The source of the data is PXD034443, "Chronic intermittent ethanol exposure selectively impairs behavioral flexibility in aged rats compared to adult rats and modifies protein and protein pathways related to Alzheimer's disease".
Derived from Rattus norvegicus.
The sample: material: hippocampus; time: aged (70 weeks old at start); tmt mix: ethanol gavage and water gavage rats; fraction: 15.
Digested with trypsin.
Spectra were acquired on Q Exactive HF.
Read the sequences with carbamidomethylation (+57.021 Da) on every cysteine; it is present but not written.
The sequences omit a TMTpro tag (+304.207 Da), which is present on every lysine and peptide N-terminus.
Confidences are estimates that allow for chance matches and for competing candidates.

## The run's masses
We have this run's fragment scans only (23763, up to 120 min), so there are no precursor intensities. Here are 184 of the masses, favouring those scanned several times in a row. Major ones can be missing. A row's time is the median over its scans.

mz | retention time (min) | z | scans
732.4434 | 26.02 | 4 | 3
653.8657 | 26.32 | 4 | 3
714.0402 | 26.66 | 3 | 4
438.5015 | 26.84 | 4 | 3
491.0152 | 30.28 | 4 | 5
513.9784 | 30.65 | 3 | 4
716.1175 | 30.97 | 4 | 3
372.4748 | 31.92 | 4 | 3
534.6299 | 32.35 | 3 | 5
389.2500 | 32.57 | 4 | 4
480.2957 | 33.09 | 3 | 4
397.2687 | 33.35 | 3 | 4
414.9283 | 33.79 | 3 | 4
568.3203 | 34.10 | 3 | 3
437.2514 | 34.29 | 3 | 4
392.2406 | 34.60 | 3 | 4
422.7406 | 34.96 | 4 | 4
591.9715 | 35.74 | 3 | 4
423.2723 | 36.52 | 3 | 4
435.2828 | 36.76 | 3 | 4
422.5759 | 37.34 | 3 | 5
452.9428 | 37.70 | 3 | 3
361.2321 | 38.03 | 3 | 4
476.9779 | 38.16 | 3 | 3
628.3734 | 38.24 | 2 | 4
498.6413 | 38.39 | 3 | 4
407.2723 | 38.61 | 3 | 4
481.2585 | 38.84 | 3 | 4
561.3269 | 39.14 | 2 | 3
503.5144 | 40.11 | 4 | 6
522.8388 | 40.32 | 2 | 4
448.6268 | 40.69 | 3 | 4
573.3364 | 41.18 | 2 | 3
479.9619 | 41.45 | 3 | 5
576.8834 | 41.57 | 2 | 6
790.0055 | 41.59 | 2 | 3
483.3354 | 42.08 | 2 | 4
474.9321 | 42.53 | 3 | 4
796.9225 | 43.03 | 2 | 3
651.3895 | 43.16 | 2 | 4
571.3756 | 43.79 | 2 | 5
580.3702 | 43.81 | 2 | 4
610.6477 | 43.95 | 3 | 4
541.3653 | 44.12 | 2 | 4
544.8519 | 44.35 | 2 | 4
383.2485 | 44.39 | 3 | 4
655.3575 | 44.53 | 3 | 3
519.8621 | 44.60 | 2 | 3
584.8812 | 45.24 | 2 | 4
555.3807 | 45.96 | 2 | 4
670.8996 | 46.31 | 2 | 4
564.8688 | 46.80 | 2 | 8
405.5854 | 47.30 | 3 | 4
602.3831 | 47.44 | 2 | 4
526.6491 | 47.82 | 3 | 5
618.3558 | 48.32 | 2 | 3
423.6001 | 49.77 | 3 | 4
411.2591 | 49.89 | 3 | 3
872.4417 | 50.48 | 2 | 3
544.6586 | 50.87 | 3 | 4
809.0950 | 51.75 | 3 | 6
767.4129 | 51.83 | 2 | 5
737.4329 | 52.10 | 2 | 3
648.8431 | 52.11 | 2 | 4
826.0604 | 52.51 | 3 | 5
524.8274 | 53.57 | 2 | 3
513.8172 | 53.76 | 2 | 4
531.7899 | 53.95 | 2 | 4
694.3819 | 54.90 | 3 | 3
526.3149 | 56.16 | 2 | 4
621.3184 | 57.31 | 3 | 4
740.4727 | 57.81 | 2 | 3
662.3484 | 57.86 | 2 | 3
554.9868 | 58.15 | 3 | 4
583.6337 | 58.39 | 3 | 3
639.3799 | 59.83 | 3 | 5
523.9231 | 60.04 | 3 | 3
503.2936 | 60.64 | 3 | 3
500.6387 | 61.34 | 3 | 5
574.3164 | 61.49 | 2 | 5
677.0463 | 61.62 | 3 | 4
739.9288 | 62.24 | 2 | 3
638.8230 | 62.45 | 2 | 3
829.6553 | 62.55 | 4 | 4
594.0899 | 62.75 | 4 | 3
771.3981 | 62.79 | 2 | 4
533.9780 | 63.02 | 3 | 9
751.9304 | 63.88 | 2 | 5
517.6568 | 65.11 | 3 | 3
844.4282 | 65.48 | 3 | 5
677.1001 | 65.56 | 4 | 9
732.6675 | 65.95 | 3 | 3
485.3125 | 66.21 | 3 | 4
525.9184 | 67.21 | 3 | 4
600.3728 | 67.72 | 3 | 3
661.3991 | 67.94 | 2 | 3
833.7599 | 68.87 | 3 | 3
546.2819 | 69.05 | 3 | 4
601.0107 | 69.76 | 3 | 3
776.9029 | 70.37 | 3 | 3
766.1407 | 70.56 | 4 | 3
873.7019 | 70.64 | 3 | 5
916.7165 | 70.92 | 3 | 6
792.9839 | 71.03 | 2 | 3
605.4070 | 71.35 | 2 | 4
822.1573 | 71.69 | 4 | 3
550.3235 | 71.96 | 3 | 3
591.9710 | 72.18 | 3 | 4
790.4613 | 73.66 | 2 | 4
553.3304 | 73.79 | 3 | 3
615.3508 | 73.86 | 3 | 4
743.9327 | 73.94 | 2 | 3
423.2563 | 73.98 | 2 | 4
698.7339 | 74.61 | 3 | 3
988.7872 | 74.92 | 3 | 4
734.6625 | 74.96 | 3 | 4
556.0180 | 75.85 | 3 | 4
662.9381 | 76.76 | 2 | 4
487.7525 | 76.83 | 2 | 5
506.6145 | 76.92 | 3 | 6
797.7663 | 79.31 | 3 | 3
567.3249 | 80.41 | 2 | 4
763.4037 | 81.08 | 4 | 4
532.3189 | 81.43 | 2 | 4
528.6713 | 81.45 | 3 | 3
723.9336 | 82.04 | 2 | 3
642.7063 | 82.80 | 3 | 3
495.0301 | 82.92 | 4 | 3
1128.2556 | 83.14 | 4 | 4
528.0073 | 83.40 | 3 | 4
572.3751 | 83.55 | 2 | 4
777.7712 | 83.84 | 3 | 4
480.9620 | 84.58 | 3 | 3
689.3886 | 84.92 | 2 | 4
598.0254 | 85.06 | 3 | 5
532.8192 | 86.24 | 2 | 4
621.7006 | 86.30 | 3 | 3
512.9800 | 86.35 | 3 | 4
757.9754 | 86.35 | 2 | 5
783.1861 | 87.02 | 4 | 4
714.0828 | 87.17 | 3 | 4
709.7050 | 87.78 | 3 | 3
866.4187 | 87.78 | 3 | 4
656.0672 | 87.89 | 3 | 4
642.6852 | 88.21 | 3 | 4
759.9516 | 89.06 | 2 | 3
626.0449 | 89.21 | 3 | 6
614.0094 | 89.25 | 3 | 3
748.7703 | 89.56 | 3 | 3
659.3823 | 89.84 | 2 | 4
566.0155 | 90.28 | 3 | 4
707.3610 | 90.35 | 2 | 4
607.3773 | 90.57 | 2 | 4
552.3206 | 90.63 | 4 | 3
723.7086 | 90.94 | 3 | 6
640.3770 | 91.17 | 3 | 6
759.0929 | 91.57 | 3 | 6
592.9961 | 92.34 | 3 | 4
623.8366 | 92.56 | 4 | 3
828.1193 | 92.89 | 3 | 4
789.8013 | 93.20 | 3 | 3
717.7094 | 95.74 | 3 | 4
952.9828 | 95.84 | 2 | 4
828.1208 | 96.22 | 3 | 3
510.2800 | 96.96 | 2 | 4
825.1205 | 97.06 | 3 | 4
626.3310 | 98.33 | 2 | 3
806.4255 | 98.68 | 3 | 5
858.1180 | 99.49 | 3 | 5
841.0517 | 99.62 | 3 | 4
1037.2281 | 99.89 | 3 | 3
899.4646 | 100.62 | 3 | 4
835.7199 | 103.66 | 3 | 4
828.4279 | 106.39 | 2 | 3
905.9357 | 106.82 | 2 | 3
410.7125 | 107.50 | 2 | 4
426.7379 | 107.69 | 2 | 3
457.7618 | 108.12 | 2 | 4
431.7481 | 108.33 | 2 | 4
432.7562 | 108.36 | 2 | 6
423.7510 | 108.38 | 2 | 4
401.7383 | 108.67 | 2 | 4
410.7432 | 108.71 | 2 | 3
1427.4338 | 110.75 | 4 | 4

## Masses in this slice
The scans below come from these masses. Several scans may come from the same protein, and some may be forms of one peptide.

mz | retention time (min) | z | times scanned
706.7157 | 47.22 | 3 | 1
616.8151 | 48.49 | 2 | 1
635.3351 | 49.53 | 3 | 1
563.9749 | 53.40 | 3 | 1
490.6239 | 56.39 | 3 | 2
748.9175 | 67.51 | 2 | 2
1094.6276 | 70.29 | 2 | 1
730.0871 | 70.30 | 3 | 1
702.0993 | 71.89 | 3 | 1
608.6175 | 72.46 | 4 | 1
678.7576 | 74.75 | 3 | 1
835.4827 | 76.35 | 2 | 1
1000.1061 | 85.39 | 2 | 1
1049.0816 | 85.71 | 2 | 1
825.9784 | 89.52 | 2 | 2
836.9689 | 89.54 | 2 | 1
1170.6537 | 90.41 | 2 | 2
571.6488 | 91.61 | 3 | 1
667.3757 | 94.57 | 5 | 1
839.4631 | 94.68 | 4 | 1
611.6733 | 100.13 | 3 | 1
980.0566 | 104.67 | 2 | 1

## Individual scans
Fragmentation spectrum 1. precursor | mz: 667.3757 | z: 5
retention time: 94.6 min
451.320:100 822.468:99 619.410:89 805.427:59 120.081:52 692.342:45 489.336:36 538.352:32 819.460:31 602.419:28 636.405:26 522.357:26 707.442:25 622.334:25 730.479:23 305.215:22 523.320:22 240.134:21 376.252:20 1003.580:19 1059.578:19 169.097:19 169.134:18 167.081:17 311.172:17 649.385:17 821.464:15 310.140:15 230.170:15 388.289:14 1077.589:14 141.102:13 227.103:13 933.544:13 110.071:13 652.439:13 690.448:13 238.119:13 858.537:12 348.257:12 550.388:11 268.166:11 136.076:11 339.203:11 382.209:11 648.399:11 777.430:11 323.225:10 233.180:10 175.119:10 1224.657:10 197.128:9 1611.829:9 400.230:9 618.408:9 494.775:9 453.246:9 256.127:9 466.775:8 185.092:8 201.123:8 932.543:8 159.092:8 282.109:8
Possible identities: {"AFLADPSAFAAAAPVAAATTAAPAAAAAPAK": 0.90}
Ions assigned: 451.320 is y1 | 522.357 is y2 | 619.410 is y3 | 690.448 is y4 | 376.252 is b1 | 523.320 is b2 | 636.405 is b3 | 707.442 is b4 | 822.468 is b5 | 1077.589 is b8 | 1224.657 is b9 | 1059.578 is b8-H2O | 348.257 is a1 | 141.102 is internal AP-CO | 167.081 is internal PS-H2O | 169.097 is internal AP | 169.134 is internal PV-CO | 185.092 is internal PS | 197.128 is internal PV | 238.119 is internal PSA-H2O | 240.134 is internal AAP | 256.127 is internal PSA | 268.166 is internal APV | 311.172 is internal AAAP | 339.203 is internal AAPV | 382.209 is internal PAAAA | 453.246 is internal PAAAAA | 120.081 is Imm-F | 305.215 is cleaved tag

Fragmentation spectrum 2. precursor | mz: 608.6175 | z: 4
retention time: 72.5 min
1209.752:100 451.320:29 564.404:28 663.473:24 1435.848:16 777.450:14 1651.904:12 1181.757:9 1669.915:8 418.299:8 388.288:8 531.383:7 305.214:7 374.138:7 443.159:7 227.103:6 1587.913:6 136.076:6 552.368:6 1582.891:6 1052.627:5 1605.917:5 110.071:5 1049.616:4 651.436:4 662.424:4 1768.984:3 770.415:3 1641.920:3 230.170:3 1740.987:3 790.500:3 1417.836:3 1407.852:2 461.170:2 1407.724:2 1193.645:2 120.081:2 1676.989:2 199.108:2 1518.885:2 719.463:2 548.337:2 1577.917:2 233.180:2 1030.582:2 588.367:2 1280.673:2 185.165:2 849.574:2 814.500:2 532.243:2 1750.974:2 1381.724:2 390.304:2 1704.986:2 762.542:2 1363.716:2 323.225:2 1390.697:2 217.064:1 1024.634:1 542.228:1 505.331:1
Possible identities: {"ILMDKPEM[Oxidation]SVVLK": 0.99}
Ions assigned: 451.320 is y1 | 564.404 is y2 | 663.473 is y3 | 762.542 is y4 | 849.574 is y5 | 418.299 is b1 | 531.383 is b2 | 662.424 is b3 | 777.450 is b4 | 1209.752 is b5 | 1435.848 is b7 | 1582.891 is b8 | 1669.915 is b9 | 1768.984 is b10 | 1417.836 is b7-H2O | 1518.885 is b8-CH4SO | 1605.917 is b9-CH4SO | 1651.904 is b9-H2O | 1704.986 is b10-CH4SO | 1750.974 is b10-H2O | 390.304 is a1 | 1181.757 is a5 | 1407.852 is a7 | 1641.920 is a9 | 1740.987 is a10 | 199.108 is internal PE-CO | 227.103 is internal PE | 374.138 is internal PEM[Oxidation] | 461.170 is internal PEM[Oxidation]S | 548.337 is internal DK | 305.214 is cleaved tag
Probable co-eluting peptide: SITIANQTNCPLYVTK, charge 4, m/z 608.59; its peaks: 505.331 is b2 | 552.368 is y2 | 651.436 is y3 | 719.463 is b4 | 790.500 is b5 | 814.500 is y4 | 1024.634 is y6 | 1407.724 is b10

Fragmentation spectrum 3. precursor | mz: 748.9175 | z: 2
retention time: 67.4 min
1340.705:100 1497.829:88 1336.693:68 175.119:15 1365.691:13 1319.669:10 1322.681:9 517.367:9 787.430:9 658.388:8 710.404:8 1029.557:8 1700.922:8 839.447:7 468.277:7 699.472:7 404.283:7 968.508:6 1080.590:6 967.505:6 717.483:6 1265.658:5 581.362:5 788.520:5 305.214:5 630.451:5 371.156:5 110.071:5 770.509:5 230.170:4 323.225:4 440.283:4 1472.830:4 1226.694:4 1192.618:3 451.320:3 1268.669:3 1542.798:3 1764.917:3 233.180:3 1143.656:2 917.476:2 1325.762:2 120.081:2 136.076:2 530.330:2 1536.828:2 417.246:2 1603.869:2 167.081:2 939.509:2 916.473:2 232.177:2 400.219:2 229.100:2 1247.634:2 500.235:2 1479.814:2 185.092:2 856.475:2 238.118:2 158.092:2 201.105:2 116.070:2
Possible identities: {"YIEEQLLER": 0.99}
Ions assigned: 175.119 is y1 | 417.246 is y3 | 530.330 is y4 | 658.388 is y5 | 787.430 is y6 | 916.473 is y7 | 1029.557 is y8 | 468.277 is b1 | 581.362 is b2 | 710.404 is b3 | 839.447 is b4 | 967.505 is b5 | 1080.590 is b6 | 158.092 is y1-NH3 | 400.219 is y3-NH3 | 440.283 is a1 | 939.509 is a5 | 136.076 is Imm-Y | 305.214 is cleaved tag | 968.508 is b5 13C

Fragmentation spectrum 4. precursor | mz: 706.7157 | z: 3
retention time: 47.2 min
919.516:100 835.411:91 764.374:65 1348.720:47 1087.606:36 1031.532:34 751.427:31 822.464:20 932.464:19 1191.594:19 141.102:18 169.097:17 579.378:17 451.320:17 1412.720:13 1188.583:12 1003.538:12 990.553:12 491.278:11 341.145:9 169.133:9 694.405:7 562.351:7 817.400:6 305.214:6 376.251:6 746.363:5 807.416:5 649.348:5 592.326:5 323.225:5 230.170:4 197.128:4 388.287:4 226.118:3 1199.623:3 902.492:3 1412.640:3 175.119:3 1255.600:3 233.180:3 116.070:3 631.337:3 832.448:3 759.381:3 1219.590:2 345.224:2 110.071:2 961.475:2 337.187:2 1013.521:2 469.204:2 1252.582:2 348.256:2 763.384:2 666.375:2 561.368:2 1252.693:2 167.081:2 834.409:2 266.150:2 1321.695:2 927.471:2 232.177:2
Possible identities: {"ADTGDAPVPAPAGDQK": 0.99}
Ions assigned: 451.320 is y1 | 579.378 is y2 | 694.405 is y3 | 751.427 is y4 | 822.464 is y5 | 919.516 is y6 | 990.553 is y7 | 1087.606 is y8 | 376.251 is b1 | 491.278 is b2 | 592.326 is b3 | 649.348 is b4 | 764.374 is b5 | 835.411 is b6 | 932.464 is b7 | 1031.532 is b8 | 1199.623 is b10 | 561.368 is y2-H2O | 562.351 is y2-NH3 | 902.492 is y6-NH3 | 631.337 is b4-H2O | 746.363 is b5-H2O | 817.400 is b6-H2O | 1013.521 is b8-H2O | 348.256 is a1 | 807.416 is a6 | 1003.538 is a8 | 141.102 is internal AP-CO | 169.097 is internal AP | 169.133 is internal PV-CO | 197.128 is internal PV | 226.118 is internal PAG | 266.150 is internal PAP | 337.187 is internal PAPA | 341.145 is internal GDAP | 469.204 is internal PAGDQ | 305.214 is cleaved tag

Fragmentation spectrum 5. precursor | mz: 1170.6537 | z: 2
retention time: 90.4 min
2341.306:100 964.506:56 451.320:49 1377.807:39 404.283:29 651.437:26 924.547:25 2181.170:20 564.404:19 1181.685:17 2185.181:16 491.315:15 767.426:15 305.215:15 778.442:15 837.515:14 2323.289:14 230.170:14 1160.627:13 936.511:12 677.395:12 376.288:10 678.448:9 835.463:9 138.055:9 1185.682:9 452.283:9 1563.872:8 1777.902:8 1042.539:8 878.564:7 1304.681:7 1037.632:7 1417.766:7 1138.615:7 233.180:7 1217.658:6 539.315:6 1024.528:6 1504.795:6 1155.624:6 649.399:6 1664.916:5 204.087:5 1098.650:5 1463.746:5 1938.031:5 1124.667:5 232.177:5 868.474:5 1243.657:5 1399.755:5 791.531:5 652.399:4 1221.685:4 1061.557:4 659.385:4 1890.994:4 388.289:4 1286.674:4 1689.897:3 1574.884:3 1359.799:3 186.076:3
Possible identities: {"FSIDTSSISGYSLNIK": 0.99}
Ions assigned: 451.320 is y1 | 564.404 is y2 | 678.448 is y3 | 791.531 is y4 | 878.564 is y5 | 1098.650 is y7 | 1185.682 is y8 | 452.283 is b1 | 539.315 is b2 | 652.399 is b3 | 767.426 is b4 | 868.474 is b5 | 1042.539 is b7 | 1155.624 is b8 | 778.442 is y12-H2O^2 | 1024.528 is b7-H2O | 305.215 is cleaved tag

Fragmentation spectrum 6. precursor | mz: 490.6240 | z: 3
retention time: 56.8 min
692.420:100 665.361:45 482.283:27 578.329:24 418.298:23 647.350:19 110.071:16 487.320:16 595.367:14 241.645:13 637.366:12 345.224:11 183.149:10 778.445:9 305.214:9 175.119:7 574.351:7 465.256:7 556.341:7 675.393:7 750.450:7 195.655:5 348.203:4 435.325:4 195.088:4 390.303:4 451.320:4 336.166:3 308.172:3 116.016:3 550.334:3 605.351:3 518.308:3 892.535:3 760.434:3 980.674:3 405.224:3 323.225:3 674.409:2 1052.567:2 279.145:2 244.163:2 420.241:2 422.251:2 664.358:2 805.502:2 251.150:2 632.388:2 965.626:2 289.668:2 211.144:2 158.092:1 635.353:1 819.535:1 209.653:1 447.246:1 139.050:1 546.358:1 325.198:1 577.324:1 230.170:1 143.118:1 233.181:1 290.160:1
Possible identities: {"LCSIPIHGIR": 0.99}
Ions assigned: 175.119 is y1 | 345.224 is y3 | 482.283 is y4 | 241.645 is y4^2 | 595.367 is y5 | 692.420 is y6 | 805.502 is y7 | 892.535 is y8 | 1052.567 is y9 | 418.298 is b1 | 578.329 is b2 | 665.361 is b3 | 778.445 is b4 | 158.092 is y1-NH3 | 465.256 is y4-NH3 | 675.393 is y6-NH3 | 647.350 is b3-H2O | 760.434 is b4-H2O | 390.303 is a1 | 550.334 is a2 | 637.366 is a3 | 750.450 is a4 | 183.149 is internal IP-CO | 195.088 is internal HG | 211.144 is internal IP | 251.150 is internal IH | 308.172 is internal IHG | 348.203 is internal PIH | 405.224 is internal PIHG | 518.308 is internal PIHGI | 110.071 is Imm-H | 305.214 is cleaved tag

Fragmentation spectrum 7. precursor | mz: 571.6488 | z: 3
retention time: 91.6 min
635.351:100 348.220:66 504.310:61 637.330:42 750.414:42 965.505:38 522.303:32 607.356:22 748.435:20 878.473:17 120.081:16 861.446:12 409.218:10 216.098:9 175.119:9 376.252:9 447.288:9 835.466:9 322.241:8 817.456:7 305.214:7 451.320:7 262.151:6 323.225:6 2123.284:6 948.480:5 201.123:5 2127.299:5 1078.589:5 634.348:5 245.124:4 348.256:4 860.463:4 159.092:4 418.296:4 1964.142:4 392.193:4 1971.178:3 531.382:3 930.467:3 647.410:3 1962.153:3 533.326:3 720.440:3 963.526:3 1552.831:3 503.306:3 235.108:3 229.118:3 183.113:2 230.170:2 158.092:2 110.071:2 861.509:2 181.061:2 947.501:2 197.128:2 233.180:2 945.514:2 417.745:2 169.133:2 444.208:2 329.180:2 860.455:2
Possible identities: {"AAGMLSQLDLFSR": 0.99}
Ions assigned: 175.119 is y1 | 262.151 is y2 | 409.218 is y3 | 522.303 is y4 | 637.330 is y5 | 750.414 is y6 | 878.473 is y7 | 965.505 is y8 | 1078.589 is y9 | 376.252 is b1 | 447.288 is b2 | 504.310 is b3 | 635.351 is b4 | 748.435 is b5 | 835.466 is b6 | 963.526 is b7 | 158.092 is y1-NH3 | 245.124 is y2-NH3 | 392.193 is y3-NH3 | 860.463 is y7-H2O | 861.446 is y7-NH3 | 947.501 is y8-H2O | 948.480 is y8-NH3 | 817.456 is b6-H2O | 945.514 is b7-H2O | 348.256 is a1 | 607.356 is a4 | 720.440 is a5 | 183.113 is internal LS-H2O | 201.123 is internal LS | 216.098 is internal SQ | 229.118 is internal LD | 235.108 is internal FS | 329.180 is internal LSQ | 444.208 is internal SQLD | 120.081 is Imm-F | 305.214 is cleaved tag

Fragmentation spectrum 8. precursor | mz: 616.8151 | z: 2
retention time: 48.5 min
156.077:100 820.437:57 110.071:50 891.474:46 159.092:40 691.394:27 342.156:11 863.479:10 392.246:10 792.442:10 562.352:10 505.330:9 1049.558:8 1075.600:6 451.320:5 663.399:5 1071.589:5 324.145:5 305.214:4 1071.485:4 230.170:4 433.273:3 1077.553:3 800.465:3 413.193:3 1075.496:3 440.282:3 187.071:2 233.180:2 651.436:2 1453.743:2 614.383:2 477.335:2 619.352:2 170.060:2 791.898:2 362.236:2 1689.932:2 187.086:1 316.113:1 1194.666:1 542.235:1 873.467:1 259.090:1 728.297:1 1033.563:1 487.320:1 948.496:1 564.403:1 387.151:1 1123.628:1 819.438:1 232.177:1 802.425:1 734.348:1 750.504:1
Possible identities: {"SLGEEAWH": 0.99}
Ions assigned: 156.077 is y1 | 342.156 is y2 | 413.193 is y3 | 542.235 is y4 | 728.297 is y6 | 392.246 is b1 | 505.330 is b2 | 562.352 is b3 | 691.394 is b4 | 820.437 is b5 | 891.474 is b6 | 1077.553 is b7 | 324.145 is y2-H2O | 487.320 is b2-H2O | 802.425 is b5-H2O | 873.467 is b6-H2O | 477.335 is a2 | 663.399 is a4 | 792.442 is a5 | 863.479 is a6 | 1049.558 is a7 | 187.071 is internal GE | 259.090 is internal EE | 316.113 is internal GEE | 387.151 is internal GEEA | 110.071 is Imm-H | 159.092 is Imm-W | 305.214 is cleaved tag

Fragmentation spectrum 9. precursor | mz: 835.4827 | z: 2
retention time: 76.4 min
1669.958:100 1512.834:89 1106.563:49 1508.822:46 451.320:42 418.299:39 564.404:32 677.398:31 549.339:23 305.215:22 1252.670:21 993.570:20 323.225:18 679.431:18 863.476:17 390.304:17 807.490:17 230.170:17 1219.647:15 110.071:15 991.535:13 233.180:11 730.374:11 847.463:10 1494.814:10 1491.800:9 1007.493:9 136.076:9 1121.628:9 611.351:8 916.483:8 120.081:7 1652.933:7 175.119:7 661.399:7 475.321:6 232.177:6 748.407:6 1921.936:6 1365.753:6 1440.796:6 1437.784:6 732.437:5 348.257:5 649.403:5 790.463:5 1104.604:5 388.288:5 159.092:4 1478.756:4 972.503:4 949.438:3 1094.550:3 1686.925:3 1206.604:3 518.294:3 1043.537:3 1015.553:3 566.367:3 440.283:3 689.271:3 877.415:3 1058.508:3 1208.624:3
Possible identities: {"IMQWQDIK": 0.99}
Ions assigned: 451.320 is y1 | 564.404 is y2 | 679.431 is y3 | 807.490 is y4 | 993.570 is y5 | 1121.628 is y6 | 1252.670 is y7 | 418.299 is b1 | 549.339 is b2 | 677.398 is b3 | 863.476 is b4 | 991.535 is b5 | 1106.563 is b6 | 1219.647 is b7 | 790.463 is y4-NH3 | 1104.604 is y6-NH3 | 390.304 is a1 | 649.403 is a3 | 1669.958 is prec | 159.092 is Imm-W | 305.215 is cleaved tag

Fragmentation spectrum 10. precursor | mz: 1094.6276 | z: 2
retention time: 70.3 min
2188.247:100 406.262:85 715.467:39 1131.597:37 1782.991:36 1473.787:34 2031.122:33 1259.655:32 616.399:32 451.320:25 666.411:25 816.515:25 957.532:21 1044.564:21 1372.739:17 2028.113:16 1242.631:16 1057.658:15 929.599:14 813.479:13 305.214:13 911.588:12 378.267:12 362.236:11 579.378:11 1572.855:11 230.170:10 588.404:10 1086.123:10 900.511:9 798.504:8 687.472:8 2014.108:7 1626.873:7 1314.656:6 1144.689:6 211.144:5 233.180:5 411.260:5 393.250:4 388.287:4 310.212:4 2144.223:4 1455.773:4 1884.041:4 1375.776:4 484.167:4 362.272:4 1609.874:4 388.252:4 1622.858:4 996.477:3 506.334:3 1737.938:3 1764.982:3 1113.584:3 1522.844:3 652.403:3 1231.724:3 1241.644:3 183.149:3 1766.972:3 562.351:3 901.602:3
Possible identities: {"TPLVTIQSSGSFSQK": 0.99}
Ions assigned: 451.320 is y1 | 579.378 is y2 | 666.411 is y3 | 813.479 is y4 | 900.511 is y5 | 957.532 is y6 | 1044.564 is y7 | 1131.597 is y8 | 1259.655 is y9 | 1372.739 is y10 | 1473.787 is y11 | 1572.855 is y12 | 1782.991 is y14 | 406.262 is b1 | 616.399 is b3 | 715.467 is b4 | 816.515 is b5 | 929.599 is b6 | 1057.658 is b7 | 1144.689 is b8 | 1231.724 is b9 | 1375.776 is b11 | 1522.844 is b12 | 1609.874 is b13 | 1737.938 is b14 | 562.351 is y2-NH3 | 1113.584 is y8-H2O | 1241.644 is y9-H2O | 1242.631 is y9-NH3 | 1455.773 is y11-H2O | 1764.982 is y14-H2O | 798.504 is b5-H2O | 911.588 is b6-H2O | 378.267 is a1 | 588.404 is a3 | 687.472 is a4 | 901.602 is a6 | 1086.123 is prec-NH3^2 | 2188.247 is prec | 183.149 is internal PL-CO | 211.144 is internal PL | 310.212 is internal PLV | 411.260 is internal PLVT | 652.403 is internal PLVTIQ | 305.214 is cleaved tag

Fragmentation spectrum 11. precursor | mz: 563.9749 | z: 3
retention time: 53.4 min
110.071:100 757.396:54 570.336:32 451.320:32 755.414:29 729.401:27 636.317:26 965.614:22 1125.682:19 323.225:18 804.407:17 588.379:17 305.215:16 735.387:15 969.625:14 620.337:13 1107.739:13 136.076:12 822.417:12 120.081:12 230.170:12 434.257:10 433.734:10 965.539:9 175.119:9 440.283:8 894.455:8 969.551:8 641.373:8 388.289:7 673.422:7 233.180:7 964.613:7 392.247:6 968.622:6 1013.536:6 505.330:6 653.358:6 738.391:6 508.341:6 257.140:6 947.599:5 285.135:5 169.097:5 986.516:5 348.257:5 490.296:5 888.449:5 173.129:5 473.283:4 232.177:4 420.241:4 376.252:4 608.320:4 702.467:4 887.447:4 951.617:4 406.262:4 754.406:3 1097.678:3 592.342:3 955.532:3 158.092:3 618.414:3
Possible identities: {"DSEVSLNAPAINR": 0.99}
Ions assigned: 175.119 is y1 | 473.283 is y4 | 570.336 is y5 | 641.373 is y6 | 755.414 is y7 | 955.532 is y9 | 420.241 is b1 | 636.317 is b3 | 735.387 is b4 | 822.417 is b5 | 158.092 is y1-NH3 | 738.391 is y7-NH3 | 804.407 is b5-H2O | 392.247 is a1 | 608.320 is a3 | 305.215 is cleaved tag

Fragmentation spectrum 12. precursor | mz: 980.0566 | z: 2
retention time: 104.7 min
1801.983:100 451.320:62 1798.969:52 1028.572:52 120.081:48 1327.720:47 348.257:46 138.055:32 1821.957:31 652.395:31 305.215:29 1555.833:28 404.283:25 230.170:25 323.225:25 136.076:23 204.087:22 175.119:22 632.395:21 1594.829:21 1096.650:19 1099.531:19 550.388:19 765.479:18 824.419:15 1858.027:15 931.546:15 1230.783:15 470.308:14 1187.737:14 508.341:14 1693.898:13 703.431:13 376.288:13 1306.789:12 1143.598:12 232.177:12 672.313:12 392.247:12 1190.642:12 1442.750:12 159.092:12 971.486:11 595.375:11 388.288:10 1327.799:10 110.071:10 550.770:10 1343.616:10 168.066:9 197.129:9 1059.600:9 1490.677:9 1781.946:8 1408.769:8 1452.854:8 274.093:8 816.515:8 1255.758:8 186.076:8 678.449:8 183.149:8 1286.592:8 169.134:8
Possible identities: {"VLDAIDQMWLPVVR": 0.99}
Ions assigned: 175.119 is y1 | 470.308 is y4 | 1028.572 is y8 | 1143.598 is y9 | 1327.720 is y11 | 1442.750 is y12 | 1555.833 is y13 | 404.283 is b1 | 632.395 is b3 | 703.431 is b4 | 816.515 is b5 | 931.546 is b6 | 1059.600 is b7 | 1190.642 is b8 | 376.288 is a1 | 159.092 is Imm-W | 305.215 is cleaved tag

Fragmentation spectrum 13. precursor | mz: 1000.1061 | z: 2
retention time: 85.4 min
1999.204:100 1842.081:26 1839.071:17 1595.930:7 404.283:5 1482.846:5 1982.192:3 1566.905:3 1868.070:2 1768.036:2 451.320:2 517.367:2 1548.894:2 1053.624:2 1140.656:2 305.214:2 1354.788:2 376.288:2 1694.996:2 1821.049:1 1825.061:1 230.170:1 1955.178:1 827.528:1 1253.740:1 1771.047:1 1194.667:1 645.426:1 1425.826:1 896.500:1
Possible identities: {"VLGATLSPELIQK, carrying a sodium ion in place of a proton (+21.982 Da) at an undetermined site": 0.90}
Ions assigned: 451.320 is y1 | 1053.624 is y6 | 1140.656 is y7 | 1253.740 is y8 | 1354.788 is y9 | 1425.826 is y10 | 1482.846 is y11 | 1595.930 is y12 | 404.283 is b1 | 517.367 is b2 | 645.426 is b4 | 1194.667 is b9 | 1548.894 is b12 | 376.288 is a1 | 1999.204 is prec | 305.214 is cleaved tag

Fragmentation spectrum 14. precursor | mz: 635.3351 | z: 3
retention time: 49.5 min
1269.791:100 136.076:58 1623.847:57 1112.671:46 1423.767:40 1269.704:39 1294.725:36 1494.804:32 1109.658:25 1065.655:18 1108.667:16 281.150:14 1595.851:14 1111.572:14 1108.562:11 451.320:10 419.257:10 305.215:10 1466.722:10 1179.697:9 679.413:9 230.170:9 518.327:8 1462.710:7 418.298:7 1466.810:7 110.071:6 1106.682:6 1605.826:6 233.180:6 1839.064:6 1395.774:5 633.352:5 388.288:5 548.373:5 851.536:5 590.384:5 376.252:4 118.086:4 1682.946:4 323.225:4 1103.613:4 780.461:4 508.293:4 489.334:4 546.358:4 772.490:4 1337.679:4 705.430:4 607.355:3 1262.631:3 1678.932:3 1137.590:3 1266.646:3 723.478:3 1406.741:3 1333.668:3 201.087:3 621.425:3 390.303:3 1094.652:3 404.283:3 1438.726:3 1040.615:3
Possible identities: {"NVDKNDEAEYV": 0.99}
Ions assigned: 118.086 is y1 | 281.150 is y2 | 419.257 is b1 | 518.327 is b2 | 633.352 is b3 | 1065.655 is b4 | 1179.697 is b5 | 1294.725 is b6 | 1423.767 is b7 | 1494.804 is b8 | 1623.847 is b9 | 1406.741 is b7-NH3 | 1605.826 is b9-H2O | 1395.774 is a7 | 1466.810 is a8 | 1595.851 is a9 | 136.076 is Imm-Y | 305.215 is cleaved tag

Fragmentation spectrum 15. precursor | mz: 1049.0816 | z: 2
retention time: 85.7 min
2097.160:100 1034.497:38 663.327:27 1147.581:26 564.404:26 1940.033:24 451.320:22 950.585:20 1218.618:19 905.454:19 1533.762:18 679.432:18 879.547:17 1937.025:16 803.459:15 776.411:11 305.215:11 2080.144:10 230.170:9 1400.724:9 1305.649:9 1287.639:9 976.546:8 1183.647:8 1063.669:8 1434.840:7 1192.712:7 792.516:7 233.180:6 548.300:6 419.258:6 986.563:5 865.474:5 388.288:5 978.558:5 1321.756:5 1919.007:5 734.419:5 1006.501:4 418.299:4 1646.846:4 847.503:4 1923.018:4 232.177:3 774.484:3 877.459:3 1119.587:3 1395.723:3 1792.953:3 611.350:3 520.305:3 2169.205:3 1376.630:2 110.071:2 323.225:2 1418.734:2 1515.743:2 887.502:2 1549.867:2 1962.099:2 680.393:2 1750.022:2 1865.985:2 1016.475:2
Possible identities: {"NEDLEEIASIDLK": 0.99}
Ions assigned: 451.320 is y1 | 564.404 is y2 | 679.432 is y3 | 792.516 is y4 | 879.547 is y5 | 950.585 is y6 | 1063.669 is y7 | 1192.712 is y8 | 1321.756 is y9 | 1434.840 is y10 | 1549.867 is y11 | 419.258 is b1 | 548.300 is b2 | 663.327 is b3 | 776.411 is b4 | 905.454 is b5 | 1034.497 is b6 | 1147.581 is b7 | 1218.618 is b8 | 1305.649 is b9 | 1418.734 is b10 | 1533.762 is b11 | 1646.846 is b12 | 1287.639 is b9-H2O | 1400.724 is b10-H2O | 1515.743 is b11-H2O | 520.305 is a2 | 877.459 is a5 | 1006.501 is a6 | 1119.587 is a7 | 2097.160 is prec | 305.215 is cleaved tag

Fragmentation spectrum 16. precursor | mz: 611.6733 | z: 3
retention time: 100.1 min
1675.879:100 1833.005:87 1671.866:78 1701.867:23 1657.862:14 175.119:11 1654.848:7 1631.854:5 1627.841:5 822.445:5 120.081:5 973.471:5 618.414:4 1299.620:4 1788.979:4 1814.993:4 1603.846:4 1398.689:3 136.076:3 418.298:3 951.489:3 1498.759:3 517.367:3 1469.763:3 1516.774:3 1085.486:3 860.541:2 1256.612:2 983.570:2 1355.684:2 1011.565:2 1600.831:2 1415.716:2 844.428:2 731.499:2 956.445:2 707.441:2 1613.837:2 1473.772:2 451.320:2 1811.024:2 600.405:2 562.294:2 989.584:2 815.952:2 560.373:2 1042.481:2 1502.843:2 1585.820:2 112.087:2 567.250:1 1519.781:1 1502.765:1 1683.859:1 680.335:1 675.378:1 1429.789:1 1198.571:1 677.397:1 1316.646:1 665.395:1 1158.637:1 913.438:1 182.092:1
Possible identities: {"LVTLEEFLASTQR with a sodium ion in place of a proton (+21.982 Da) (unlocalised)": 0.40}
Ions assigned: 175.119 is y1 | 562.294 is y5 | 675.378 is y6 | 822.445 is y7 | 973.471 is y8 | 1316.646 is y11 | 1415.716 is y12 | 418.298 is b1 | 517.367 is b2 | 618.414 is b3 | 731.499 is b4 | 860.541 is b5 | 1011.565 is b6 | 1158.637 is b7 | 1429.789 is b10 | 956.445 is y8-NH3 | 1085.486 is y9-NH3 | 1198.571 is y10-NH3 | 1299.620 is y11-NH3 | 1398.689 is y12-NH3 | 600.405 is b3-H2O | 983.570 is a6 | 1833.005 is prec | 112.087 is Imm-R-NH3 | 120.081 is Imm-F

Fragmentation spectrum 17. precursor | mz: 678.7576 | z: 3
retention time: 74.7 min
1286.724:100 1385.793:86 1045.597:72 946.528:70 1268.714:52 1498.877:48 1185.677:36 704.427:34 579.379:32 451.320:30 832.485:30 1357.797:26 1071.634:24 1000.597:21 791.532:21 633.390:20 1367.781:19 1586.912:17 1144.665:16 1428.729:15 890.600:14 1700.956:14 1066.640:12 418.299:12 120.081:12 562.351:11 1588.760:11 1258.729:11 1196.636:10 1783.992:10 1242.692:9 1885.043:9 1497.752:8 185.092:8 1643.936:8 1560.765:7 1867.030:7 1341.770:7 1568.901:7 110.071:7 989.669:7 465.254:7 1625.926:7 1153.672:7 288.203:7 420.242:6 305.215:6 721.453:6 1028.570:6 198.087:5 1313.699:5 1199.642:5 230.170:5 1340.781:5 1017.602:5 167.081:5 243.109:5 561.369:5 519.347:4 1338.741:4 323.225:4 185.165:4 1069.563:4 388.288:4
Possible identities: {"ITNAQNVVVIVQK": 0.99}
Ions assigned: 451.320 is y1 | 579.379 is y2 | 791.532 is y4 | 890.600 is y5 | 989.669 is y6 | 418.299 is b1 | 519.347 is b2 | 633.390 is b3 | 704.427 is b4 | 832.485 is b5 | 946.528 is b6 | 1045.597 is b7 | 1144.665 is b8 | 561.369 is y2-H2O | 562.351 is y2-NH3 | 1028.570 is b7-NH3 | 1017.602 is a7 | 305.215 is cleaved tag

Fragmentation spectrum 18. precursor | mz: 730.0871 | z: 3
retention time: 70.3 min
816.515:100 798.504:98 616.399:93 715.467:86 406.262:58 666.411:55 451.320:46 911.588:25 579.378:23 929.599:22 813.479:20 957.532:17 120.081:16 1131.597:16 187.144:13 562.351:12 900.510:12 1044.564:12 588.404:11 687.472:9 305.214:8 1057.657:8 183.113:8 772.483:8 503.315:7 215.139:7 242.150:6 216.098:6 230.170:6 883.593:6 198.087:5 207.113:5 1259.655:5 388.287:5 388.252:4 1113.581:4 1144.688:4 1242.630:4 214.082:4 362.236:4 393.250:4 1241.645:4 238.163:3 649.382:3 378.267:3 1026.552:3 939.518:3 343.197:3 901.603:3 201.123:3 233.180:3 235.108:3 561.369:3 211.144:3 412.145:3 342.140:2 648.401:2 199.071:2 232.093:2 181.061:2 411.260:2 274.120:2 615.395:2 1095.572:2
The same neutral mass as scan 10, in a different charge state and at about the same time. The peaks in common include that scan's y2, y3, y4, y5, y6, y7, y8 and y9.
Possible identities: {"TPLVTIQSSGSFSQK": 0.99}
Ions assigned: 451.320 is y1 | 579.378 is y2 | 666.411 is y3 | 813.479 is y4 | 900.510 is y5 | 957.532 is y6 | 1044.564 is y7 | 1131.597 is y8 | 1259.655 is y9 | 406.262 is b1 | 503.315 is b2 | 616.399 is b3 | 715.467 is b4 | 816.515 is b5 | 929.599 is b6 | 1057.657 is b7 | 1144.688 is b8 | 561.369 is y2-H2O | 562.351 is y2-NH3 | 648.401 is y3-H2O | 649.382 is y3-NH3 | 939.518 is y6-H2O | 1026.552 is y7-H2O | 1113.581 is y8-H2O | 1241.645 is y9-H2O | 1242.630 is y9-NH3 | 798.504 is b5-H2O | 911.588 is b6-H2O | 378.267 is a1 | 588.404 is a3 | 687.472 is a4 | 901.603 is a6 | 183.113 is internal VT-H2O | 187.144 is internal TI-CO | 198.087 is internal QS-H2O | 201.123 is internal VT | 207.113 is internal SF-CO | 211.144 is internal PL | 214.082 is internal SSG-H2O | 215.139 is internal TI | 216.098 is internal QS | 232.093 is internal SSG | 235.108 is internal SF | 242.150 is internal IQ | 343.197 is internal TIQ | 411.260 is internal PLVT | 120.081 is Imm-F | 305.214 is cleaved tag

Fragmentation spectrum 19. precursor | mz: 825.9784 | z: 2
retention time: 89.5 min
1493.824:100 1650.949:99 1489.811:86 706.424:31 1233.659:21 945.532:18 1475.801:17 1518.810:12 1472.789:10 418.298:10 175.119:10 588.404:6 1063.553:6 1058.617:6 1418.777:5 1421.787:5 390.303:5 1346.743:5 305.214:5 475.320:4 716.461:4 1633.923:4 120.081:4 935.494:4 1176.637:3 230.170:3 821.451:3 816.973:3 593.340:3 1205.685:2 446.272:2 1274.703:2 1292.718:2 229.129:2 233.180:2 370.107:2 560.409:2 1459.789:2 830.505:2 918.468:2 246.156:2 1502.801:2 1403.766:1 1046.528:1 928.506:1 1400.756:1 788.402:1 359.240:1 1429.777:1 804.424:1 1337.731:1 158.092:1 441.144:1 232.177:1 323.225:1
Possible identities: {"LGLQNDLFSLAR": 0.99}
Ions assigned: 175.119 is y1 | 246.156 is y2 | 359.240 is y3 | 446.272 is y4 | 593.340 is y5 | 706.424 is y6 | 821.451 is y7 | 935.494 is y8 | 1063.553 is y9 | 1176.637 is y10 | 1233.659 is y11 | 418.298 is b1 | 475.320 is b2 | 588.404 is b3 | 716.461 is b4 | 830.505 is b5 | 945.532 is b6 | 1058.617 is b7 | 1205.685 is b8 | 1292.718 is b9 | 158.092 is y1-NH3 | 229.129 is y2-NH3 | 804.424 is y7-NH3 | 918.468 is y8-NH3 | 1046.528 is y9-NH3 | 928.506 is b6-NH3 | 1274.703 is b9-H2O | 390.303 is a1 | 560.409 is a3 | 816.973 is prec-H2O^2 | 1650.949 is prec | 120.081 is Imm-F | 305.214 is cleaved tag

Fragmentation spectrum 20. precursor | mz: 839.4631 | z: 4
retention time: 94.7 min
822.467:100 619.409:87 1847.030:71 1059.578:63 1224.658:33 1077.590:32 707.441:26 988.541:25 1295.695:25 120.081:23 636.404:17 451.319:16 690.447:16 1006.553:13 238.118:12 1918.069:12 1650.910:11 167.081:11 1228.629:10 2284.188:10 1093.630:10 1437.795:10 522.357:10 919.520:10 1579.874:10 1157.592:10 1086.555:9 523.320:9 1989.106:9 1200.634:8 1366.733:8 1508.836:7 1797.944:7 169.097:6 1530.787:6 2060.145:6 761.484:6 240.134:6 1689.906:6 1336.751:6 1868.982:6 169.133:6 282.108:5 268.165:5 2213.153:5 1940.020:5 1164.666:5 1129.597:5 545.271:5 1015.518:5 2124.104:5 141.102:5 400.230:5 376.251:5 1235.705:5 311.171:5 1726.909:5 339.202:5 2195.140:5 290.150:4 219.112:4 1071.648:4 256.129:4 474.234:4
Possible identities: unidentified

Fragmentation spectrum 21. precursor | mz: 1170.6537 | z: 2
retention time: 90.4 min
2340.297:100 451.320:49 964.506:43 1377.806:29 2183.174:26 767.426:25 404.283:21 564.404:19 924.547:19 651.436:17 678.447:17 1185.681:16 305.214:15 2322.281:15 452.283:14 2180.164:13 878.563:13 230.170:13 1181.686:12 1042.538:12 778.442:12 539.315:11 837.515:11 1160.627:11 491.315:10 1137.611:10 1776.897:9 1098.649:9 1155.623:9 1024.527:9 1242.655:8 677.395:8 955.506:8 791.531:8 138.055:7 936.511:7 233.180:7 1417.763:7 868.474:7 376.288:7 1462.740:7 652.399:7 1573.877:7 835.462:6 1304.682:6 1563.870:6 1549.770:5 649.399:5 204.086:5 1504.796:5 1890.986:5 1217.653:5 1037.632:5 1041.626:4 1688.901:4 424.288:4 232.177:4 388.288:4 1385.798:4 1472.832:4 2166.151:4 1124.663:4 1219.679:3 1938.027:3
Same precursor as scan 5 and at about the same time. The peaks in common include scan 5's b8, y1, y2, y3, y4, y5, y7 and y8.
Possible identities: {"FSIDTSSISGYSLNIK": 0.99}
Ions assigned: 451.320 is y1 | 564.404 is y2 | 678.447 is y3 | 791.531 is y4 | 878.563 is y5 | 1041.626 is y6 | 1098.649 is y7 | 1185.681 is y8 | 1385.798 is y10 | 1472.832 is y11 | 1573.877 is y12 | 1688.901 is y13 | 452.283 is b1 | 539.315 is b2 | 652.399 is b3 | 767.426 is b4 | 868.474 is b5 | 955.506 is b6 | 1042.538 is b7 | 1155.623 is b8 | 1242.655 is b9 | 1462.740 is b11 | 1549.770 is b12 | 1776.897 is b14 | 778.442 is y12-H2O^2 | 1024.527 is b7-H2O | 1137.611 is b8-H2O | 424.288 is a1 | 2340.297 is prec | 305.214 is cleaved tag

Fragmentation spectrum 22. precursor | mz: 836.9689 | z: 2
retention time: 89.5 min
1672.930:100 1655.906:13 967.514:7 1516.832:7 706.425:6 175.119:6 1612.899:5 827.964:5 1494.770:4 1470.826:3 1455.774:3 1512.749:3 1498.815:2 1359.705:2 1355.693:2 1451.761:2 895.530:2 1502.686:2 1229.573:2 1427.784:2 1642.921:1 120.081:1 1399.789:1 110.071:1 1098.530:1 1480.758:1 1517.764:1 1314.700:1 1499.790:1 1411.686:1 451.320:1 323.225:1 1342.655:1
Possible identities: {"LGLQNDLFSLAR with a sodium ion in place of a proton (+21.982 Da) (unlocalised)": 0.40}
Ions assigned: 175.119 is y1 | 706.425 is y6 | 967.514 is b6 | 1314.700 is b9 | 1427.784 is b10 | 1498.815 is b11 | 1399.789 is a10 | 1470.826 is a11 | 827.964 is prec-H2O^2 | 1672.930 is prec | 120.081 is Imm-F

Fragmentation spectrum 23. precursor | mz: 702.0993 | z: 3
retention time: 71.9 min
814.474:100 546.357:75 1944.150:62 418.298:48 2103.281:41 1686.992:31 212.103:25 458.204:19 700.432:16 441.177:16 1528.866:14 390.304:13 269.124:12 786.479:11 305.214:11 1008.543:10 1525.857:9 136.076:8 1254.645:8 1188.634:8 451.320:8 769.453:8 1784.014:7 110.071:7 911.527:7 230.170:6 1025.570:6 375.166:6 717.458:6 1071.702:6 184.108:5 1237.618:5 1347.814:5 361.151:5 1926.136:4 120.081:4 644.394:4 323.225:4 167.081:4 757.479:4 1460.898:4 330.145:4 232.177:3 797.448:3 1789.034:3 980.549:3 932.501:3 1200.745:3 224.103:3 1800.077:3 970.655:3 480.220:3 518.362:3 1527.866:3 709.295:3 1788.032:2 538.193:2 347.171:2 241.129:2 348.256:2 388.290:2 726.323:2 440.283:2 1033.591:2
Possible identities: {"LPELFETSKK": 0.99}
Ions assigned: 451.320 is y1 | 970.655 is y3 | 1071.702 is y4 | 1200.745 is y5 | 1347.814 is y6 | 1460.898 is y7 | 1686.992 is y9 | 418.298 is b1 | 644.394 is b3 | 757.479 is b4 | 1033.591 is b6 | 390.304 is a1 | 120.081 is Imm-F | 305.214 is cleaved tag

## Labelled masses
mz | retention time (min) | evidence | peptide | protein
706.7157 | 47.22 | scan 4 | ADTGDAPVPAPAGDQK | Nucb1
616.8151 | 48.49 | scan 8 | SLGEEAWH | Ncam1
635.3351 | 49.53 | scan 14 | NVDKNDEAEYV | Ncam1
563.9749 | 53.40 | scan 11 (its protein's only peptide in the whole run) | DSEVSLNAPAINR | Nhsl1 (rests on one peptide)
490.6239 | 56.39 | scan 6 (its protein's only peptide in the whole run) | LCSIPIHGIR | Impa1 (rests on one peptide)
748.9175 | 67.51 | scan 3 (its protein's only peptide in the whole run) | YIEEQLLER | Arl2bp (rests on one peptide)
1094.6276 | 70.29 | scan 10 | TPLVTIQSSGSFSQK | Mug1
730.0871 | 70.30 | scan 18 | TPLVTIQSSGSFSQK | Mug1
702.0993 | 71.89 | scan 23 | LPELFETSKK | Igbp1
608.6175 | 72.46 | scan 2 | ILMDKPEM[Oxidation]SVVLK | Npepps
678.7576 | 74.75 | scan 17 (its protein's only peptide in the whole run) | ITNAQNVVVIVQK | Ap4e1 (rests on one peptide)
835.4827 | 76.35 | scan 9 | IMQWQDIK | Mug1
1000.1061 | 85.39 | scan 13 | VLGATLSPELIQK with a sodium ion in place of a proton (+21.982 Da); the site is not settled | Npepps
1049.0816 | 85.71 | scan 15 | NEDLEEIASIDLK | Igbp1
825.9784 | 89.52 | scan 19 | LGLQNDLFSLAR | Npepps
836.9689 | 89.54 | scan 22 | LGLQNDLFSLAR + a sodium ion in place of a proton (+21.982 Da) (site open) (only a guess) | Npepps, if the peptide is right
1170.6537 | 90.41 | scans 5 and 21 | FSIDTSSISGYSLNIK | Mug1 (or a close relative)
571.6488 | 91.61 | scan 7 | AAGMLSQLDLFSR | Igbp1
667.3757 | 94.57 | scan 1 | AFLADPSAFAAAAPVAAATTAAPAAAAAPAK | Rplp0
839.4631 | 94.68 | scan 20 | unlabelled | -
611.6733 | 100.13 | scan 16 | LVTLEEFLASTQR and a sodium ion in place of a proton (+21.982 Da), position not fixed by the fragments (only a guess) | Nucb1, if the peptide is right
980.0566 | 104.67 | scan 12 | VLDAIDQMWLPVVR | Pgam1

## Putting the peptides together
- Scans 2, 13 and 19: 3 peptides of Aminopeptidase (Npepps, F1M9V7). These scans cover residues 560-572, 617-628 and 783-795 of its 920 residues. Scan 22 may belong here too.
- Scans 5, 9, 10, 18 and 21: 3 peptides of Murinoglobulin-1 (Mug1, Q03626). These scans cover residues 175-182, 405-420 and 1288-1302 of its 1487 residues. 1 of the peptides could also come from a close relative.
- Scans 7, 15 and 23: 3 peptides of Immunoglobulin-binding protein 1 (Igbp1, O08836). These scans cover residues 13-22 and 53-78 of its 340 residues.
- Scans 8 and 14: 2 peptides of Neural cell adhesion molecule 1 (Ncam1, P13596). These scans cover residues 277-287 and 550-557 of its 858 residues.